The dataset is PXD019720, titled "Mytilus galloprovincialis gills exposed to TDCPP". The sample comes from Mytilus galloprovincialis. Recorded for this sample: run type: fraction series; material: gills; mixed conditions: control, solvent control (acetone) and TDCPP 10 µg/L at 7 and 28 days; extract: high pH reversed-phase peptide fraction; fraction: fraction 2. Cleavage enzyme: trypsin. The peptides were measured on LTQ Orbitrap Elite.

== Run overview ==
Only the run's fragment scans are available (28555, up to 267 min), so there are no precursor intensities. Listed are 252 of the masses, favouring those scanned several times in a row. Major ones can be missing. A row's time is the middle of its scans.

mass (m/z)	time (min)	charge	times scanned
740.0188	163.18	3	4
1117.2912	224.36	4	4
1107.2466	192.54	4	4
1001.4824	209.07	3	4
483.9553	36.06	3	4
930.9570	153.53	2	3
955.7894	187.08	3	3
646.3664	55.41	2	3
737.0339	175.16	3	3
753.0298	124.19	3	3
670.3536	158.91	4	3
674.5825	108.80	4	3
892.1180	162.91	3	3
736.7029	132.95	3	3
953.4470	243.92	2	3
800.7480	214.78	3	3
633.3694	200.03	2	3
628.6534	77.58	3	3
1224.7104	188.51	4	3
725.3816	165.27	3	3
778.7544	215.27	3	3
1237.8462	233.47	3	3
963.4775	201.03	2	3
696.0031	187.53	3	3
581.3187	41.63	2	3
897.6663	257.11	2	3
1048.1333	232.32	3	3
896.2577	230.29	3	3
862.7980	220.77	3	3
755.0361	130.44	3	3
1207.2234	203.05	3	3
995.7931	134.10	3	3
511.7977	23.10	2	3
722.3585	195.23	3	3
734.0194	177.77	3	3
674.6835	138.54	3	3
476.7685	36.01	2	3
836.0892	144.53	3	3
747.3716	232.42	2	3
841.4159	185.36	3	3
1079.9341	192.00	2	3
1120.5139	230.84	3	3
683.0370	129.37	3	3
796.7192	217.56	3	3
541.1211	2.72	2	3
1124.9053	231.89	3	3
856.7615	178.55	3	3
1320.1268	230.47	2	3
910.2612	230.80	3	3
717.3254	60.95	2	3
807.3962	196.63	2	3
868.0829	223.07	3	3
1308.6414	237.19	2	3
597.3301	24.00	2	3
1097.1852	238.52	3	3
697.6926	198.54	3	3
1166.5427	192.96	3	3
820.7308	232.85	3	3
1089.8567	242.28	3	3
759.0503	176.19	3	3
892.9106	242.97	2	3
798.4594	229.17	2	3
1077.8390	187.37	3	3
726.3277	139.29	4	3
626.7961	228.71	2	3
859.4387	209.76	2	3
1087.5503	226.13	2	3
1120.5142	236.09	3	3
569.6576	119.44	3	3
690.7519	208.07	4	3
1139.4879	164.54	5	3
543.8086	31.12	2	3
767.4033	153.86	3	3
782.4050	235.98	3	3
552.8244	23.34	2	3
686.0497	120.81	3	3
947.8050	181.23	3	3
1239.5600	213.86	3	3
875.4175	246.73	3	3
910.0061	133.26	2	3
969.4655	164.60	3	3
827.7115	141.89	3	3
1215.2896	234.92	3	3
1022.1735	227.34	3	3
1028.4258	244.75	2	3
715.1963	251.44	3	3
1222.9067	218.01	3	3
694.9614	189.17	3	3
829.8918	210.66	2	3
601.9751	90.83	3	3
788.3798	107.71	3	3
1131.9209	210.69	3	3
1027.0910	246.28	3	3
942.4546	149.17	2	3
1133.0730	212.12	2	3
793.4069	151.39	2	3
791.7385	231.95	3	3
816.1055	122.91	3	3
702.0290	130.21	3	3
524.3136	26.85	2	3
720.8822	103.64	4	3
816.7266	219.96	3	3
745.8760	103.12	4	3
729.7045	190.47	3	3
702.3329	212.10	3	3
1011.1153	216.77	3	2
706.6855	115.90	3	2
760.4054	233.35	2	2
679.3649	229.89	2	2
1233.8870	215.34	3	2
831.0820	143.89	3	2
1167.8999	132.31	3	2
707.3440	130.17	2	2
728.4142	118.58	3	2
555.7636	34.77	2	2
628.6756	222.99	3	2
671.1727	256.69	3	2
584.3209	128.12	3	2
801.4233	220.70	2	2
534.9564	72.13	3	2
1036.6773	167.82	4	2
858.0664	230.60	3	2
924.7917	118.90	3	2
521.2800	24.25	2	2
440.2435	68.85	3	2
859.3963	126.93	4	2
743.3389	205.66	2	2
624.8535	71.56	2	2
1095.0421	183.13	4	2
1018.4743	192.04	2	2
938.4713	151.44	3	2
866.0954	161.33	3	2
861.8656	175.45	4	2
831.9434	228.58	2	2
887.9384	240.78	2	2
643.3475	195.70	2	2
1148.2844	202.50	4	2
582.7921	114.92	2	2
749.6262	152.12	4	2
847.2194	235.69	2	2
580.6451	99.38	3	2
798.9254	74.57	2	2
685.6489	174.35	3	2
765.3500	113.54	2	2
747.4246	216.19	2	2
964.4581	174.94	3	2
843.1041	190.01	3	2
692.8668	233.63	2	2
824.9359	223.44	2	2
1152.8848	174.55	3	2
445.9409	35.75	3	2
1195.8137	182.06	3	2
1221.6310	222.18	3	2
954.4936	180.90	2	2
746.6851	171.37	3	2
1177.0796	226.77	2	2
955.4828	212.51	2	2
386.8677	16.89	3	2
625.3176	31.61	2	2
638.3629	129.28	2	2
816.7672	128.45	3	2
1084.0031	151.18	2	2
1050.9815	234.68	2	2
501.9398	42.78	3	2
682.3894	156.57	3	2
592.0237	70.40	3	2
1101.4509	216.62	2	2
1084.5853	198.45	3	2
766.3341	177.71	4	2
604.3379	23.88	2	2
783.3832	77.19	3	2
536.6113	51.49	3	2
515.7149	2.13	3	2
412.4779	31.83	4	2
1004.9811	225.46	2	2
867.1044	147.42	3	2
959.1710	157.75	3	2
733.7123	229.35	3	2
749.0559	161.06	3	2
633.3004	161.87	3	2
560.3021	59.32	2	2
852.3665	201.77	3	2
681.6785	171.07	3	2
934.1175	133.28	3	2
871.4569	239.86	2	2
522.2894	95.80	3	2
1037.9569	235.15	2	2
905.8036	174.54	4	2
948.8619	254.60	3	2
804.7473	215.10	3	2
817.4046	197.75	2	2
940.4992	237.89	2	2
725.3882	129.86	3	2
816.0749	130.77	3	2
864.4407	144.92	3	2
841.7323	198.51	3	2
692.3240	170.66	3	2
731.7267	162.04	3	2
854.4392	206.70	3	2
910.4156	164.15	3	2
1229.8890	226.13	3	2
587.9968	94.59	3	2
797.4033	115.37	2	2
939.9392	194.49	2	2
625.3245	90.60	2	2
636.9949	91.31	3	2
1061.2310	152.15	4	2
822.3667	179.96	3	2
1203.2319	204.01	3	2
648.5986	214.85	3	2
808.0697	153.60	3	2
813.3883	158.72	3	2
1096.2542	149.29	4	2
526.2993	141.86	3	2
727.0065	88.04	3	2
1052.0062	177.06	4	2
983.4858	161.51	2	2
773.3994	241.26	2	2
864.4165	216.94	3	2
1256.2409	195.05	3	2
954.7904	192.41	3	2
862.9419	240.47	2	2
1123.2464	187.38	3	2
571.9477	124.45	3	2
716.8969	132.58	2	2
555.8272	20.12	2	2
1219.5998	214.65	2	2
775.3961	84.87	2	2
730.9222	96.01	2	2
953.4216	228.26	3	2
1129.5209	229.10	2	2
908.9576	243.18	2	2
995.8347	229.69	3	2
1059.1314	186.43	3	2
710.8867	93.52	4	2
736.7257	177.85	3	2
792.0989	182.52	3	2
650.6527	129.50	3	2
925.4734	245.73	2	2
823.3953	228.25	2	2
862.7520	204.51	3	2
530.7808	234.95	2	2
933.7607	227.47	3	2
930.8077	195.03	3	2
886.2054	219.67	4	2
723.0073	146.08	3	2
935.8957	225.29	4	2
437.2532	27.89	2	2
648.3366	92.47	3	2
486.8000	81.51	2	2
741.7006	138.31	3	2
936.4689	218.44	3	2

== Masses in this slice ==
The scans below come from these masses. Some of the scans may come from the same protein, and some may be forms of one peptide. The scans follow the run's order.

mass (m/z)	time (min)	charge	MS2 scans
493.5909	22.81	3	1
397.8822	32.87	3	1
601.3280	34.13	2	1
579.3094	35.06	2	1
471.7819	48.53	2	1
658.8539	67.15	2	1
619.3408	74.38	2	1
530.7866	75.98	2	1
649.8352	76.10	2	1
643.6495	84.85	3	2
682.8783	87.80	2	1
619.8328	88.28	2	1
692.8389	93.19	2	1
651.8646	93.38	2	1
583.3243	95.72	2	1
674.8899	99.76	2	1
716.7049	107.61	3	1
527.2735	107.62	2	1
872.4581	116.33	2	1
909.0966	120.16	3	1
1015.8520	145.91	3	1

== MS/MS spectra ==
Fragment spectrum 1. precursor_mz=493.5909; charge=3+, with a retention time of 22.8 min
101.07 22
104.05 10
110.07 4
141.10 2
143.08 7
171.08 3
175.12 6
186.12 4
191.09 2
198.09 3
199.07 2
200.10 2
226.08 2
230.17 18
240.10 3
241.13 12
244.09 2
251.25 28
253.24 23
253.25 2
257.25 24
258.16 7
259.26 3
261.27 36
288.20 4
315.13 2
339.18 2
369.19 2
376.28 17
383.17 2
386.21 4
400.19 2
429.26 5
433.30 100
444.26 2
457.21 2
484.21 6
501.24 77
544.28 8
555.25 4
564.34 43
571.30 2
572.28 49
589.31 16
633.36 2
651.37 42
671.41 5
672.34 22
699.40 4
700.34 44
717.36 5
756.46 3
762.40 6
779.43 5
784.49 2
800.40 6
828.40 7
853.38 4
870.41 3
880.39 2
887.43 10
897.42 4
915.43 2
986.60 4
Best candidate: TRQDAQQSMGK[TMT6plex] - 99%
Protein: UTP--glucose-1-phosphate uridylyltransferase (MGAL_10B071031, A0A8B6ET33)
Interpreted peaks: 104.05 (imm. M), 200.10 (internal-AQ), 230.17 (whole tag), 241.13 (b2-NH3), 244.09 (internal-QD), 258.16 (b2), 315.13 (internal-QDA), 369.19 (b3-NH3), 376.28 (y1), 386.21 (b3), 400.19 (internal-RQD), 433.30 (y2), 484.21 (b4-NH3), 501.24 (b4), 544.28 (a5), 555.25 (b5-NH3), 564.34 (y3), 572.28 (b5), 633.36 (y4-H2O), 651.37 (y4), 672.34 (a6), 700.34 (b6), 762.40 (y5-NH3), 779.43 (y5), 800.40 (a7), 828.40 (b7), 887.43 (a8), 897.42 (b8-H2O), 915.43 (b8)

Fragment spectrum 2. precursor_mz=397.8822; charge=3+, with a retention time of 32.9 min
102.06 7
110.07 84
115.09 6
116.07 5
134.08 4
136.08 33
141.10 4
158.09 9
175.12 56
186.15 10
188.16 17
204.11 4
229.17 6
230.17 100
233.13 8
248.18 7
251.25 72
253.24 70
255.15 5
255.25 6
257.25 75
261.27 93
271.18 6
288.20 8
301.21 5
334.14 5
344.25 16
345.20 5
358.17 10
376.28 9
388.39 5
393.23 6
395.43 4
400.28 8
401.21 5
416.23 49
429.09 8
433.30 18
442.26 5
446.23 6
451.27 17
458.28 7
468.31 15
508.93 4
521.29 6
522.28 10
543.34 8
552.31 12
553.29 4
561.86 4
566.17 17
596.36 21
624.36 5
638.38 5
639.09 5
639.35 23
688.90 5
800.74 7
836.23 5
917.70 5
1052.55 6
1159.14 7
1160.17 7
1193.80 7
Best candidate: [TMT6plex]-ADHSTYIR - 99%
Protein: Ciliogenesis-associated TTC17-interacting protein (MGAL_10B050850, A0A8B6ELN6)
Interpreted peaks: 110.07 (imm. H), 136.08 (imm. Y), 158.09 (y1-NH3), 175.12 (y1), 230.17 (whole tag), 271.18 (y2-NH3), 288.20 (y2), 301.21 (b1), 416.23 (b2), 451.27 (y3), 552.31 (y4), 553.29 (b3), 639.35 (y5)

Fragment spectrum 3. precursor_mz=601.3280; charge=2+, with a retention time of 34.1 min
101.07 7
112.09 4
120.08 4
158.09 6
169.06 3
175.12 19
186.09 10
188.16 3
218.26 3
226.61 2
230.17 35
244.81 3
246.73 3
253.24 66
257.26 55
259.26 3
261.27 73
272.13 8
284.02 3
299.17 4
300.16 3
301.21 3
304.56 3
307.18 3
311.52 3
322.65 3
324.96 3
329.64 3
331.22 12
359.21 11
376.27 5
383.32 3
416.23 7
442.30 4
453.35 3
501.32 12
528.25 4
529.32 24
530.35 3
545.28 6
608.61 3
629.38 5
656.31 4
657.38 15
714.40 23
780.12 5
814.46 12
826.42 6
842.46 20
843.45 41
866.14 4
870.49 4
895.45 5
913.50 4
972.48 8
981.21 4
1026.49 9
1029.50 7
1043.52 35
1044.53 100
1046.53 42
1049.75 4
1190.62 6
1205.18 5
Best candidate: [TMT6plex]-EGLQGQANR - 99%
Protein: Membrane protein BRI3 (MGAL_10B026628, A0A8B6BLK5)
Interpreted peaks: 101.07 (imm. Q), 112.09 (imm. R-NH3), 158.09 (y1-NH3), 175.12 (y1), 230.17 (whole tag), 272.13 (y2-NH3), 299.17 (internal-GLQ), 331.22 (a1), 359.21 (b1), 416.23 (b2), 501.32 (a3), 528.25 (y5-NH3), 529.32 (b3), 545.28 (y5), 629.38 (a4), 656.31 (y6-NH3), 657.38 (b4), 714.40 (b5), 814.46 (a6), 826.42 (y8-NH3), 842.46 (b6), 843.45 (y8), 913.50 (b7)

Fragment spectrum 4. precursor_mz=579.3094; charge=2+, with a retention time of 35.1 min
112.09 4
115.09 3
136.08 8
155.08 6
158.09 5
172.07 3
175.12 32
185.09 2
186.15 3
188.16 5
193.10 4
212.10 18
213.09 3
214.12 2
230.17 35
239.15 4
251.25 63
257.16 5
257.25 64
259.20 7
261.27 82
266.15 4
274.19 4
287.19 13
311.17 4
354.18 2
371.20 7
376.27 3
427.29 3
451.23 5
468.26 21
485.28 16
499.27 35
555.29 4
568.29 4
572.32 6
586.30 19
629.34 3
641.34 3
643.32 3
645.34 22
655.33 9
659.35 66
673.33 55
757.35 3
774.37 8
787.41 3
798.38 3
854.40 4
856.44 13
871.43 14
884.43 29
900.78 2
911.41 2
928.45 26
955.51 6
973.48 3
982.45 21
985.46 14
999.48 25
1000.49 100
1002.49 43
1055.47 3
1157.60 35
Best candidate: [TMT6plex]-GPDSSPNVR - 99%
Protein: Filamin (MGAL_10B000650, A0A8B6DL76)
Interpreted peaks: 112.09 (imm. R-NH3), 158.09 (y1-NH3), 175.12 (y1), 230.17 (whole tag), 257.16 (y2-NH3), 259.20 (a1), 274.19 (y2), 287.19 (b1), 311.17 (internal-PNV), 371.20 (y3-NH3), 468.26 (y4-NH3), 485.28 (y4), 499.27 (b3), 555.29 (y5-NH3), 568.29 (b4-H2O), 572.32 (y5), 586.30 (b4), 641.34 (y6-H2O), 645.34 (a5), 655.33 (b5-H2O), 659.35 (y6), 673.33 (b5), 757.35 (y7-NH3), 774.37 (y7), 854.40 (y8-NH3), 856.44 (a7), 871.43 (y8), 884.43 (b7), 1157.60 (precursor)

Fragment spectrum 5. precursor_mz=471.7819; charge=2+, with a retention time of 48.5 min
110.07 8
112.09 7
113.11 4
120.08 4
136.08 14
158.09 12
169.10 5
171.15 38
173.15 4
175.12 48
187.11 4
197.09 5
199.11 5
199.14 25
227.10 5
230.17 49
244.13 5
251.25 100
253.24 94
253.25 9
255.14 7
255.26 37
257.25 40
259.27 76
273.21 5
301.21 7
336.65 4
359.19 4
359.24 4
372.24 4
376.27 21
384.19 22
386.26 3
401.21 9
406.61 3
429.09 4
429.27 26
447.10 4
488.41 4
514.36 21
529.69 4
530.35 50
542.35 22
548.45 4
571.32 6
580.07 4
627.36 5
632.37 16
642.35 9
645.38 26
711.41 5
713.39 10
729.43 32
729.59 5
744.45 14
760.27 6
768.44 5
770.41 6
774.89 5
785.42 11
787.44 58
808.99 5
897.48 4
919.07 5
Best candidate: [TMT6plex]-AAGIPER - 95%
Protein: a variant or close relative of Cilia- and flagella-associated protein 45 (MGAL_10B036346, A0A8B6EZW6)
Interpreted peaks: 112.09 (imm. R-NH3), 158.09 (y1-NH3), 175.12 (y1), 230.17 (whole tag), 273.21 (a1), 301.21 (b1), 372.24 (b2), 384.19 (y3-NH3), 401.21 (y3), 429.27 (b3), 514.36 (a4), 542.35 (b4), 571.32 (y5), 642.35 (y6), 768.44 (b6)

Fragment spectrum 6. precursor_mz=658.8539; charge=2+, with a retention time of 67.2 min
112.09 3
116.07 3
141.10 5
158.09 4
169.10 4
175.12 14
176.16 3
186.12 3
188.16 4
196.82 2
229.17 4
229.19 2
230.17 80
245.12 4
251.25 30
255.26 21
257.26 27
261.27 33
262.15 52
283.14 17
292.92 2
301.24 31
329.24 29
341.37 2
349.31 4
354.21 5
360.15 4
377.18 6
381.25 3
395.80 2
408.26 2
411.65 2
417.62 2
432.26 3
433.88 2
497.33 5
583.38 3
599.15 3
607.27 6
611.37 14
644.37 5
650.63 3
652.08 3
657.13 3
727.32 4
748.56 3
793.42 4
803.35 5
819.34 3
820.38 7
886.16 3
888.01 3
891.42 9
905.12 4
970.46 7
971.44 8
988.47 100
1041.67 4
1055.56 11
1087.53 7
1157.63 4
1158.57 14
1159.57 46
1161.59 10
Best candidate: [TMT6plex]-VPANVTEDSR - 99%
Protein: Filamin (MGAL_10B000650, A0A8B6DL76)
Interpreted peaks: 112.09 (imm. R-NH3), 141.10 (internal-PA-CO), 158.09 (y1-NH3), 169.10 (internal-PA), 175.12 (y1), 230.17 (whole tag), 245.12 (y2-NH3), 262.15 (y2), 283.14 (internal-PAN), 301.24 (a1), 329.24 (b1), 360.15 (y3-NH3), 377.18 (y3), 497.33 (b3), 583.38 (a4), 607.27 (y5), 611.37 (b4), 803.35 (y7-NH3), 820.38 (y7), 891.42 (y8), 970.46 (y9-H2O), 971.44 (y9-NH3), 988.47 (y9), 1055.56 (b8)

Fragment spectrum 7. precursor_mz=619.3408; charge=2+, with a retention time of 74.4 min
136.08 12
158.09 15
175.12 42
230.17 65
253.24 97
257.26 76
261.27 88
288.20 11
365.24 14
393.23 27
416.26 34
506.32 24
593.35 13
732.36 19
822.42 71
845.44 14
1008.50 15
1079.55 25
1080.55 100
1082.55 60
Best candidate: [TMT6plex]-YISNDQIR - 99%
Protein: Transporter (MGAL_10B035031, A0A8B6HP71)
Interpreted peaks: 136.08 (imm. Y), 158.09 (y1-NH3), 175.12 (y1), 230.17 (whole tag), 288.20 (y2), 365.24 (a1), 393.23 (b1), 416.26 (y3), 506.32 (b2), 593.35 (b3), 732.36 (y6), 822.42 (b5), 845.44 (y7)

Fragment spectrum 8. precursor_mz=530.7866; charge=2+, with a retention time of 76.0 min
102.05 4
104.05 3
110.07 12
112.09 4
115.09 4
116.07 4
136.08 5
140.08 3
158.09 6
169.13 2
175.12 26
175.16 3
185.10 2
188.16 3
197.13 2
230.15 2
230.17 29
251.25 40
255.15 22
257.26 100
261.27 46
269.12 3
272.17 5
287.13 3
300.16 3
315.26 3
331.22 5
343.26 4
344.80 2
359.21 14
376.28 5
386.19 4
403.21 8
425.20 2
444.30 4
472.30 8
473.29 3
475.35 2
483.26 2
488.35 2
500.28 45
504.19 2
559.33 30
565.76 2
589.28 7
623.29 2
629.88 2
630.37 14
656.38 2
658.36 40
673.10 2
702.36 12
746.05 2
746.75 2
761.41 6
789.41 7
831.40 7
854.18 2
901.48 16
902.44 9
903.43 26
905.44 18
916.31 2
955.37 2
Best candidate: [TMT6plex]-EIGEMPR - 65%
Protein: Disease resistance R13L4/SHOC-2-like LRR domain-containing protein (MGAL_10B073319, A0A8B6FMJ2), if the peptide is right
Interpreted peaks: 102.05 (imm. E), 104.05 (imm. M), 112.09 (imm. R-NH3), 158.09 (y1-NH3), 175.12 (y1), 230.17 (whole tag), 255.15 (y2-NH3), 272.17 (y2), 300.16 (internal-IGE), 331.22 (a1), 359.21 (b1), 386.19 (y3-NH3), 403.21 (y3), 444.30 (a2), 472.30 (b2), 589.28 (y5), 630.37 (a4), 658.36 (b4), 702.36 (y6), 761.41 (a5), 789.41 (b5)

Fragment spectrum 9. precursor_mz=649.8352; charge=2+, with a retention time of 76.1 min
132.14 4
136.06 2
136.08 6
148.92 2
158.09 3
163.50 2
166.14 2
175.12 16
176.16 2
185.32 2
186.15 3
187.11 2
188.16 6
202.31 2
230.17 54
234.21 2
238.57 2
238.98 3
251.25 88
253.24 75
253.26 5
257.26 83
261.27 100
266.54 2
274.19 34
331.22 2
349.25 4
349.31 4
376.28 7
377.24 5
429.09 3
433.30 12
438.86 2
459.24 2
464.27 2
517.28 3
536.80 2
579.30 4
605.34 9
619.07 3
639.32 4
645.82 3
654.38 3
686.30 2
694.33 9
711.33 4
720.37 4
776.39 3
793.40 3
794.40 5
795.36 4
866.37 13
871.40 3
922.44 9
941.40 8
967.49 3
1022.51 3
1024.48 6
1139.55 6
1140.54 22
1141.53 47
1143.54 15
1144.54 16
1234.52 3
Best candidate: [TMT6plex]-FSDDGDGK[TMT6plex] - 90%
Protein: leucine--tRNA ligase (MGAL_10B060990, A0A8B6HAP3)
Interpreted peaks: 230.17 (whole tag), 349.25 (a1), 376.28 (y1), 377.24 (b1), 433.30 (y2), 464.27 (b2), 579.30 (b3), 605.34 (y4), 694.33 (b4), 720.37 (y5), 866.37 (b6), 922.44 (y7)

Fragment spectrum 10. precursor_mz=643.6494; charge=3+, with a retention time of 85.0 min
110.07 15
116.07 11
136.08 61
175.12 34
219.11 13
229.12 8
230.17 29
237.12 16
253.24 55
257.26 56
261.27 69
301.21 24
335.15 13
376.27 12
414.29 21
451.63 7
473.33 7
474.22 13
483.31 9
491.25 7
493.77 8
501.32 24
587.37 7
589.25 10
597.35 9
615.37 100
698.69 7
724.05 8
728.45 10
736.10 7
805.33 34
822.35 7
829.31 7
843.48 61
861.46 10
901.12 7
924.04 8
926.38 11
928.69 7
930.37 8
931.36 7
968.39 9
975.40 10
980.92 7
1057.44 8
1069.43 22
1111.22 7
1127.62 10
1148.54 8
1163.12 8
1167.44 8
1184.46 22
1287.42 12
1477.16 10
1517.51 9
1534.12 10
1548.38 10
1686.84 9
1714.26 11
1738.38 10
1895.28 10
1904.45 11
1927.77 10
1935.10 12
Best candidate: [TMT6plex]-ALSNIDTYSEDC[Carbamidomethyl]RR - 98%
Protein: leucine--tRNA ligase (MGAL_10B060990, A0A8B6HAP3)
Interpreted peaks: 136.08 (imm. Y), 175.12 (y1), 229.12 (internal-ID), 230.17 (whole tag), 301.21 (b1), 414.29 (b2), 473.33 (a3), 474.22 (y3-NH3), 483.31 (b3-H2O), 491.25 (y3), 501.32 (b3), 589.25 (y4-NH3), 597.35 (b4-H2O), 615.37 (b4), 728.45 (b5), 805.33 (y6-NH3), 822.35 (y6), 843.48 (b6), 968.39 (y7-NH3), 1069.43 (y8-NH3), 1184.46 (y9-NH3)

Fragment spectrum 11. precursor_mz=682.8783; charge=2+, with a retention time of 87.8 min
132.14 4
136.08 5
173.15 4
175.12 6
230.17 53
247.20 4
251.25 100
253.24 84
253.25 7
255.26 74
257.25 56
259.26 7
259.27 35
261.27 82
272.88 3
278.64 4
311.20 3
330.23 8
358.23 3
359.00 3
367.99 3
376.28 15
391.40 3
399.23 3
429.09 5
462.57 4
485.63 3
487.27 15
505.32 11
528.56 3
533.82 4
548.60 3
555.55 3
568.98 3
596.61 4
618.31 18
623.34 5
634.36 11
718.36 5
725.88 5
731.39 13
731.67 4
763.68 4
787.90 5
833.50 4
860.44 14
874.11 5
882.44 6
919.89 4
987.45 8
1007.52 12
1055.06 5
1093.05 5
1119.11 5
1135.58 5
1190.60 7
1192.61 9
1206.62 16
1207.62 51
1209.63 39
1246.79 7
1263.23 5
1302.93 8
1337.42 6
Best candidate: [TMT6plex]-QEMLEEK[TMT6plex] - 70%
Protein: Cilia- and flagella-associated protein 45 (MGAL_10B036346, A0A8B6EZW6), if the peptide is right
Interpreted peaks: 230.17 (whole tag), 330.23 (a1), 358.23 (b1), 376.28 (y1), 487.27 (b2), 505.32 (y2), 618.31 (b3), 634.36 (y3), 731.39 (b4), 860.44 (b5), 1007.52 (y6)

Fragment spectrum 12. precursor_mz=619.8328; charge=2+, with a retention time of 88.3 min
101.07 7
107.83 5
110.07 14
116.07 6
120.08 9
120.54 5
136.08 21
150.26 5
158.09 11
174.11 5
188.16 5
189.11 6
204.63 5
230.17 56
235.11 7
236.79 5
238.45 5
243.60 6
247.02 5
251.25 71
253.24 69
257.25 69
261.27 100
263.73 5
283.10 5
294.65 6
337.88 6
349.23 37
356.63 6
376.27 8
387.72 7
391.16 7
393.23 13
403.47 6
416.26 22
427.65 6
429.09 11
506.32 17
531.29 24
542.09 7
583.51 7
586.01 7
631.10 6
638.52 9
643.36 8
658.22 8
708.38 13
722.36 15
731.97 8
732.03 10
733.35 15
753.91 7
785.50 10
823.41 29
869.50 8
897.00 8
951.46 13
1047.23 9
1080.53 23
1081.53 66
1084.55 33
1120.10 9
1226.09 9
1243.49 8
Against scan 7, this peptide measures about 0.98 Da heavier. Shared peaks include that scan's b1, b2 and y3. Moved by the same mass: scan 7's b5 to 823.41, y6 to 733.35.
Best candidate: [TMT6plex]-YISN[Deamidated]DQIR - 98%
Protein: Transporter (MGAL_10B035031, A0A8B6HP71)
Interpreted peaks: 101.07 (imm. Q), 136.08 (imm. Y), 158.09 (y1-NH3), 230.17 (whole tag), 393.23 (b1), 416.26 (y3), 506.32 (b2), 531.29 (y4), 708.38 (b4), 733.35 (y6), 823.41 (b5), 951.46 (b6)

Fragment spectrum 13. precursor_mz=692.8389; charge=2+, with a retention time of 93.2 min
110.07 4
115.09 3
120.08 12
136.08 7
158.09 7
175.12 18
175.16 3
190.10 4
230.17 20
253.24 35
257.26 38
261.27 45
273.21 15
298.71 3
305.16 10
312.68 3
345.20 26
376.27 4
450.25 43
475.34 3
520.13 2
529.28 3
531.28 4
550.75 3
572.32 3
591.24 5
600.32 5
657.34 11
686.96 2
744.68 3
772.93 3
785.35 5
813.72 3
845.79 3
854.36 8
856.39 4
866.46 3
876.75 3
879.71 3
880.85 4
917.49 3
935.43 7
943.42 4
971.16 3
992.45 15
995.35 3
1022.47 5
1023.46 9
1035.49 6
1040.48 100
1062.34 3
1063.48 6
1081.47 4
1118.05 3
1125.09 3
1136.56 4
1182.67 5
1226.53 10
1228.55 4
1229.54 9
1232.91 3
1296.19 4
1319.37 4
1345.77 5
Best candidate: [TMT6plex]-DPSAGYDGAFR - 99%
Protein: Melanoma-associated antigen p97 (MGAL_10B061956, A0A8B6ENF7)
Interpreted peaks: 120.08 (imm. F), 136.08 (imm. Y), 158.09 (y1-NH3), 175.12 (y1), 230.17 (whole tag), 305.16 (y2-NH3), 345.20 (b1), 450.25 (y4), 529.28 (b3), 572.32 (a4), 591.24 (internal-PSAGYD), 600.32 (b4), 657.34 (b5), 785.35 (y7), 856.39 (y8), 935.43 (b7), 943.42 (y9), 992.45 (b8), 1022.47 (y10-H2O), 1023.46 (y10-NH3), 1035.49 (a9), 1040.48 (y10), 1063.48 (b9)

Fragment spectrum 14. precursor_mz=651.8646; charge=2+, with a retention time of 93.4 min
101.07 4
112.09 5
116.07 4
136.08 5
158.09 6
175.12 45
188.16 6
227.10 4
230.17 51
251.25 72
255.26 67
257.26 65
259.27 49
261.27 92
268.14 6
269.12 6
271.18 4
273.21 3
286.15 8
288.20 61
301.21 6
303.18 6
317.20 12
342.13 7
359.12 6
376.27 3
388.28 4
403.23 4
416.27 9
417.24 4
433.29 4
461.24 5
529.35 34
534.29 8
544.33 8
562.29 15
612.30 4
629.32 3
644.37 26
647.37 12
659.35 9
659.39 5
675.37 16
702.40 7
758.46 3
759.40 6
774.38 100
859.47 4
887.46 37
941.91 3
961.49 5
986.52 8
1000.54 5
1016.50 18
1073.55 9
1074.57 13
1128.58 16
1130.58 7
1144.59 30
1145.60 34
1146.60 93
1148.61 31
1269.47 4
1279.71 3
Best candidate: [TMT6plex]-SVQDDILQR - 99%
Protein: SLIT-ROBO Rho GTPase activating protein (MGAL_10B058231, A0A8B6C944)
Interpreted peaks: 101.07 (imm. Q), 112.09 (imm. R-NH3), 158.09 (y1-NH3), 175.12 (y1), 230.17 (whole tag), 286.15 (y2-NH3), 303.18 (y2), 317.20 (b1), 359.12 (internal-QDD), 388.28 (a2), 416.27 (b2), 529.35 (y4), 544.33 (b3), 644.37 (y5), 659.35 (b4), 759.40 (y6), 774.38 (b5), 859.47 (a6), 887.46 (b6), 986.52 (y8), 1000.54 (b7)

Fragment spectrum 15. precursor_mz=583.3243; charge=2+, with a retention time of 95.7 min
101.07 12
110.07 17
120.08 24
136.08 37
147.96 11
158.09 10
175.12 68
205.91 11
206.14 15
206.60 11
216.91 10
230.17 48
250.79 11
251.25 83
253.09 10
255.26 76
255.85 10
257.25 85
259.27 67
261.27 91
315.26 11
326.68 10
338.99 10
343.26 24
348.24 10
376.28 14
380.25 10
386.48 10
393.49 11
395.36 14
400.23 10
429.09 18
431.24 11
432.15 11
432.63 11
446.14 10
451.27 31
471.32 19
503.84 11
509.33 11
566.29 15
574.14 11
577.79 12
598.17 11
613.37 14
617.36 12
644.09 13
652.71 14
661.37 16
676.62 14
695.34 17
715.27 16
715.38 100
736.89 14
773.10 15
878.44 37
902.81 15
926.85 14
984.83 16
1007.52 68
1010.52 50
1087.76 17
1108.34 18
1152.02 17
Best candidate: [TMT6plex]-IQEDYLR - 85%
Protein: tRNA nucleotidyltransferase (CCA-adding enzyme) (MGAL_10B032834, A0A8B6CTB7)
Interpreted peaks: 101.07 (imm. Q), 136.08 (imm. Y), 158.09 (y1-NH3), 175.12 (y1), 230.17 (whole tag), 315.26 (a1), 343.26 (b1), 451.27 (y3), 471.32 (b2), 566.29 (y4), 695.34 (y5), 715.38 (b4), 878.44 (b5)

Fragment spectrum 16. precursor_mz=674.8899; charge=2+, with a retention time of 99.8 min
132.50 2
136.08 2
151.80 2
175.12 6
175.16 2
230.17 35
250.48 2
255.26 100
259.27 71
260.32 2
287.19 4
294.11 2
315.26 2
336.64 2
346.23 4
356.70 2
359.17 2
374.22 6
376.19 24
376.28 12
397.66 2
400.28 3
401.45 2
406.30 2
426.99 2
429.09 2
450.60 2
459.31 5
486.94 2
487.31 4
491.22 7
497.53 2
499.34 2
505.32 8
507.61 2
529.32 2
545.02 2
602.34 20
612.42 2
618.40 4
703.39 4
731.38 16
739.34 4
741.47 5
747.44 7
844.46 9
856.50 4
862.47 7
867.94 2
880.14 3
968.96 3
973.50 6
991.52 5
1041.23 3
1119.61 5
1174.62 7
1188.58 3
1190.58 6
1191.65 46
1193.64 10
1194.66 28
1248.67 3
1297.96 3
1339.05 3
Best candidate: [TMT6plex]-GSIDELEK[TMT6plex] - 99%
Protein: Mitochondria-eating protein C-terminal domain-containing protein (MGAL_10B048980, A0A8B6BW48)
Interpreted peaks: 230.17 (whole tag), 287.19 (b1), 346.23 (a2), 374.22 (b2), 376.28 (y1), 459.31 (a3), 487.31 (b3), 505.32 (y2), 602.34 (b4), 618.40 (y3), 703.39 (a5), 731.38 (b5), 747.44 (y4), 844.46 (b6), 862.47 (y5), 973.50 (b7)

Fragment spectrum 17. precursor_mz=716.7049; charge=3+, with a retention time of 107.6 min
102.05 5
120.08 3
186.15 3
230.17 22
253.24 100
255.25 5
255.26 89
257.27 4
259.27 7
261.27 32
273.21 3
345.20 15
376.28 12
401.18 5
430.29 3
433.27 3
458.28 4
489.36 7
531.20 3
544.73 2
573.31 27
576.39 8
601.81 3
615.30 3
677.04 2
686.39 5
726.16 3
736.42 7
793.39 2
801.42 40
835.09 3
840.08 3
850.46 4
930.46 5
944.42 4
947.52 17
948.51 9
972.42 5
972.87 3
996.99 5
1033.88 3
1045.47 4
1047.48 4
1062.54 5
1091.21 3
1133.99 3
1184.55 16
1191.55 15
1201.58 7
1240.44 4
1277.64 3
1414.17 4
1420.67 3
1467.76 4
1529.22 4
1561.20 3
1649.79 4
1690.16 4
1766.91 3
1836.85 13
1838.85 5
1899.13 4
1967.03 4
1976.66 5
Best candidate: [TMT6plex]-DIDLDERDPNC[Carbamidomethyl]SLK[TMT6plex] - 99%
Protein: Mitochondria-eating protein C-terminal domain-containing protein (MGAL_10B048980, A0A8B6BW48)
Interpreted peaks: 102.05 (imm. E), 230.17 (whole tag), 345.20 (b1), 376.28 (y1), 401.18 (internal-DER), 430.29 (a2), 458.28 (b2), 489.36 (y2), 573.31 (b3), 576.39 (y3), 686.39 (b4), 736.42 (y4), 801.42 (b5), 850.46 (y5), 930.46 (b6), 947.52 (y6), 1062.54 (y7), 1184.55 (b8-NH3), 1201.58 (b8)

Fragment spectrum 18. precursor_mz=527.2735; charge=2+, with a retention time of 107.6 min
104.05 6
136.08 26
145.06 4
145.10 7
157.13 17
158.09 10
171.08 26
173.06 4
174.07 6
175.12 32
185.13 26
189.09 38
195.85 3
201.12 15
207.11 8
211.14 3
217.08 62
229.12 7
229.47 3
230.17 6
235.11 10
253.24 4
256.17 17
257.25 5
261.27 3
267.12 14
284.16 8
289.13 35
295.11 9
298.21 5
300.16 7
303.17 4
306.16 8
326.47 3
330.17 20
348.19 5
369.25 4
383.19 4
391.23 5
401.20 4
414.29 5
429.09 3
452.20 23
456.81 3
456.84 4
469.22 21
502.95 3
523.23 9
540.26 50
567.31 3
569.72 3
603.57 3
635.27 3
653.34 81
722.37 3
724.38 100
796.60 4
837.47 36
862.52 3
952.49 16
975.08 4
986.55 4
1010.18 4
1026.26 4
Best candidate: TDLALAYMR - 99%
Protein: Uncharacterized protein (MGAL_10B005637, A0A8B6FYG0)
Interpreted peaks: 104.05 (imm. M), 136.08 (imm. Y), 157.13 (internal-LA-CO), 158.09 (y1-NH3), 175.12 (y1), 185.13 (internal-LA), 189.09 (a2), 201.12 (internal-DL-CO), 207.11 (internal-AY-CO), 217.08 (b2), 229.12 (internal-DL), 235.11 (internal-AY), 256.17 (internal-ALA), 267.12 (internal-YM-CO), 289.13 (y2-NH3), 295.11 (internal-YM), 298.21 (internal-LAL), 300.16 (internal-DLA), 306.16 (y2), 330.17 (b3), 348.19 (internal-LAY), 369.25 (internal-LALA), 383.19 (b4-H2O), 401.20 (b4), 452.20 (y3-NH3), 469.22 (y3), 523.23 (y4-NH3), 540.26 (y4), 567.31 (b6-H2O), 653.34 (y5), 724.38 (y6), 837.47 (y7), 952.49 (y8)

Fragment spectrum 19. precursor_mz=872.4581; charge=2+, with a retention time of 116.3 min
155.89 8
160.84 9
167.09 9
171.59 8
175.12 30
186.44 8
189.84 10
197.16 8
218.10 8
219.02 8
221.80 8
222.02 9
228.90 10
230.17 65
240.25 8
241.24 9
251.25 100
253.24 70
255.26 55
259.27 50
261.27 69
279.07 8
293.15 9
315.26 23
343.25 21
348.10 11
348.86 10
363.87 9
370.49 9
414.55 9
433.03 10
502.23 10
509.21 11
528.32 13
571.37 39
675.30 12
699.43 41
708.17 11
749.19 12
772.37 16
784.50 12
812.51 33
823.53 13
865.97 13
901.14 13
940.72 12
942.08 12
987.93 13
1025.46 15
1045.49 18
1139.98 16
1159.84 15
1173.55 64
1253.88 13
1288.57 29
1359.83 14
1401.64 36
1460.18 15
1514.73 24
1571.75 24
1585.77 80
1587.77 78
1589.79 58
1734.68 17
Best candidate: [TMT6plex]-LLDQIQENEQER - 99%
Protein: Cilia- and flagella-associated protein 45 (MGAL_10B036346, A0A8B6EZW6)
Interpreted peaks: 175.12 (y1), 230.17 (whole tag), 315.26 (a1), 343.25 (b1), 571.37 (b3), 675.30 (y5), 699.43 (b4), 812.51 (b5), 1045.49 (y8), 1173.55 (y9), 1288.57 (y10), 1401.64 (y11)

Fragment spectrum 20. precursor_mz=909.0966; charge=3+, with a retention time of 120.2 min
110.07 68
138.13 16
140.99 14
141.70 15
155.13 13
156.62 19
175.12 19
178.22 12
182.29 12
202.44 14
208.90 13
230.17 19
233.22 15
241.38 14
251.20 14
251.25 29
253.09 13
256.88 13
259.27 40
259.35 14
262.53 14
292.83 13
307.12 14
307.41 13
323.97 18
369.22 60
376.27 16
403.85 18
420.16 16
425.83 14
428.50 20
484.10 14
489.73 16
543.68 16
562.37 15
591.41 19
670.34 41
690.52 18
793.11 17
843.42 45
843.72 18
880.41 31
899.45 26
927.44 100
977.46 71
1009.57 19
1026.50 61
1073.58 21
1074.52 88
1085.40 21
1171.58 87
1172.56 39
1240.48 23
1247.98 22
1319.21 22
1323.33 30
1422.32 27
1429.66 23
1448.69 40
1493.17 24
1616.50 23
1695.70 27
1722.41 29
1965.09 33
Best candidate: [TMT6plex]-GYGYQEVHDEFPPPPEASTGYR - 90%
Protein: Lipoma-prefererred partner (MGAL_10B071696, A0A8B6C583)
Interpreted peaks: 110.07 (imm. H), 175.12 (y1), 230.17 (whole tag), 670.34 (b4), 880.41 (y8), 899.45 (a6), 927.44 (b6), 977.46 (y9), 1026.50 (b7), 1074.52 (y10), 1171.58 (y11)

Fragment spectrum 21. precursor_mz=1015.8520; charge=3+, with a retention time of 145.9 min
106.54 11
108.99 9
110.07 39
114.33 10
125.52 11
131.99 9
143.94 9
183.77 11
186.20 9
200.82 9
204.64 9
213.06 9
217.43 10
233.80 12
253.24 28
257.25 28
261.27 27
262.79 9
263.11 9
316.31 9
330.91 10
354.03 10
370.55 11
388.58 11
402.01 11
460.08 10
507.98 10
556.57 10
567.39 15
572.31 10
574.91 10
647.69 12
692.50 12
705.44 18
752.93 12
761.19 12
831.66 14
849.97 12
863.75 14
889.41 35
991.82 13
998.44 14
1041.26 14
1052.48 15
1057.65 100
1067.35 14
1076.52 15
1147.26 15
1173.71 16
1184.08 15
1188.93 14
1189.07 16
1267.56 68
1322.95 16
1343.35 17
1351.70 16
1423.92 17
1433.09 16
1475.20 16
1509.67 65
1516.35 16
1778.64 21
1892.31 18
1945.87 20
Best candidate: [TMT6plex]-ENTEGEYTNLEHENVPGVVESLK[TMT6plex] - 90%
Protein: Isocitrate dehydrogenase [NAD] subunit, mitochondrial (MGAL_10B086639, A0A8B6GGV0)
Interpreted peaks: 110.07 (imm. H), 705.44 (y4), 889.41 (b6), 1052.48 (b7), 1057.65 (y8), 1267.56 (b9), 1509.67 (b11)

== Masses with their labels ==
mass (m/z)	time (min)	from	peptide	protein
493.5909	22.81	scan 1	TRQDAQQSMGK[TMT6plex]	UTP--glucose-1-phosphate uridylyltransferase (A0A8B6ET33)
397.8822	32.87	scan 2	[TMT6plex]-ADHSTYIR	Ciliogenesis-associated TTC17-interacting protein (A0A8B6ELN6)
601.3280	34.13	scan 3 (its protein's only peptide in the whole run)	[TMT6plex]-EGLQGQANR	Membrane protein BRI3 (A0A8B6BLK5) (rests on one peptide)
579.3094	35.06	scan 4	[TMT6plex]-GPDSSPNVR	Filamin (A0A8B6DL76)
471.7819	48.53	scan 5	[TMT6plex]-AAGIPER	a variant or close relative of Cilia- and flagella-associated protein 45 (A0A8B6EZW6)
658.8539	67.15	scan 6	[TMT6plex]-VPANVTEDSR	Filamin (A0A8B6DL76)
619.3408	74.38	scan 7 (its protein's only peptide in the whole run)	[TMT6plex]-YISNDQIR	Transporter (A0A8B6HP71) (rests on one peptide)
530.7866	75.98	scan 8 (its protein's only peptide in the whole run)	[TMT6plex]-EIGEMPR (uncertain)	Disease resistance R13L4/SHOC-2-like LRR domain-containing protein (A0A8B6FMJ2), if the peptide is right (rests on one peptide)
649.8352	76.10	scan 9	[TMT6plex]-FSDDGDGK[TMT6plex]	leucine--tRNA ligase (A0A8B6HAP3)
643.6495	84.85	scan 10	[TMT6plex]-ALSNIDTYSEDC[Carbamidomethyl]RR	leucine--tRNA ligase (A0A8B6HAP3)
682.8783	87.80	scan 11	[TMT6plex]-QEMLEEK[TMT6plex] (uncertain)	Cilia- and flagella-associated protein 45 (A0A8B6EZW6), if the peptide is right
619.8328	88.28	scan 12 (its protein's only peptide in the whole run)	[TMT6plex]-YISN[Deamidated]DQIR	Transporter (A0A8B6HP71) (rests on one peptide)
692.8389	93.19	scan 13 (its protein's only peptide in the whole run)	[TMT6plex]-DPSAGYDGAFR	Melanoma-associated antigen p97 (A0A8B6ENF7) (rests on one peptide)
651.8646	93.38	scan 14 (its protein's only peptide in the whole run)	[TMT6plex]-SVQDDILQR	SLIT-ROBO Rho GTPase activating protein (A0A8B6C944) (rests on one peptide)
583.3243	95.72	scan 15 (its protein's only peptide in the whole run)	[TMT6plex]-IQEDYLR	tRNA nucleotidyltransferase (CCA-adding enzyme) (A0A8B6CTB7) (rests on one peptide)
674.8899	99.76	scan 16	[TMT6plex]-GSIDELEK[TMT6plex]	Mitochondria-eating protein C-terminal domain-containing protein (A0A8B6BW48)
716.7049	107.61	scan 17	[TMT6plex]-DIDLDERDPNC[Carbamidomethyl]SLK[TMT6plex]	Mitochondria-eating protein C-terminal domain-containing protein (A0A8B6BW48)
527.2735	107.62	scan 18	TDLALAYMR	Uncharacterized protein (A0A8B6FYG0)
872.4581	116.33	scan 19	[TMT6plex]-LLDQIQENEQER	Cilia- and flagella-associated protein 45 (A0A8B6EZW6)
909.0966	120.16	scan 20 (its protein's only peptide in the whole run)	[TMT6plex]-GYGYQEVHDEFPPPPEASTGYR	Lipoma-prefererred partner (A0A8B6C583) (rests on one peptide)
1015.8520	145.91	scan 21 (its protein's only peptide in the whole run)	[TMT6plex]-ENTEGEYTNLEHENVPGVVESLK[TMT6plex]	Isocitrate dehydrogenase [NAD] subunit, mitochondrial (A0A8B6GGV0) (rests on one peptide)

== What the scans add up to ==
- Scans 4 and 6: 2 peptides of Filamin (MGAL_10B000650, A0A8B6DL76). These scans cover residues 382-390 and 565-574 of its 2050 residues.
- Scans 5 and 19: 2 peptides of Cilia- and flagella-associated protein 45 (MGAL_10B036346, A0A8B6EZW6) or of its close relatives. Scan 11 may belong here too.
- Scans 9 and 10: 2 peptides of leucine--tRNA ligase (MGAL_10B060990, A0A8B6HAP3). These scans cover residues 573-586 and 1042-1049 of its 1177 residues.
- Scans 16 and 17: 2 peptides of Mitochondria-eating protein C-terminal domain-containing protein (MGAL_10B048980, A0A8B6BW48). These scans cover residues 113-120 and 288-301 of its 583 residues.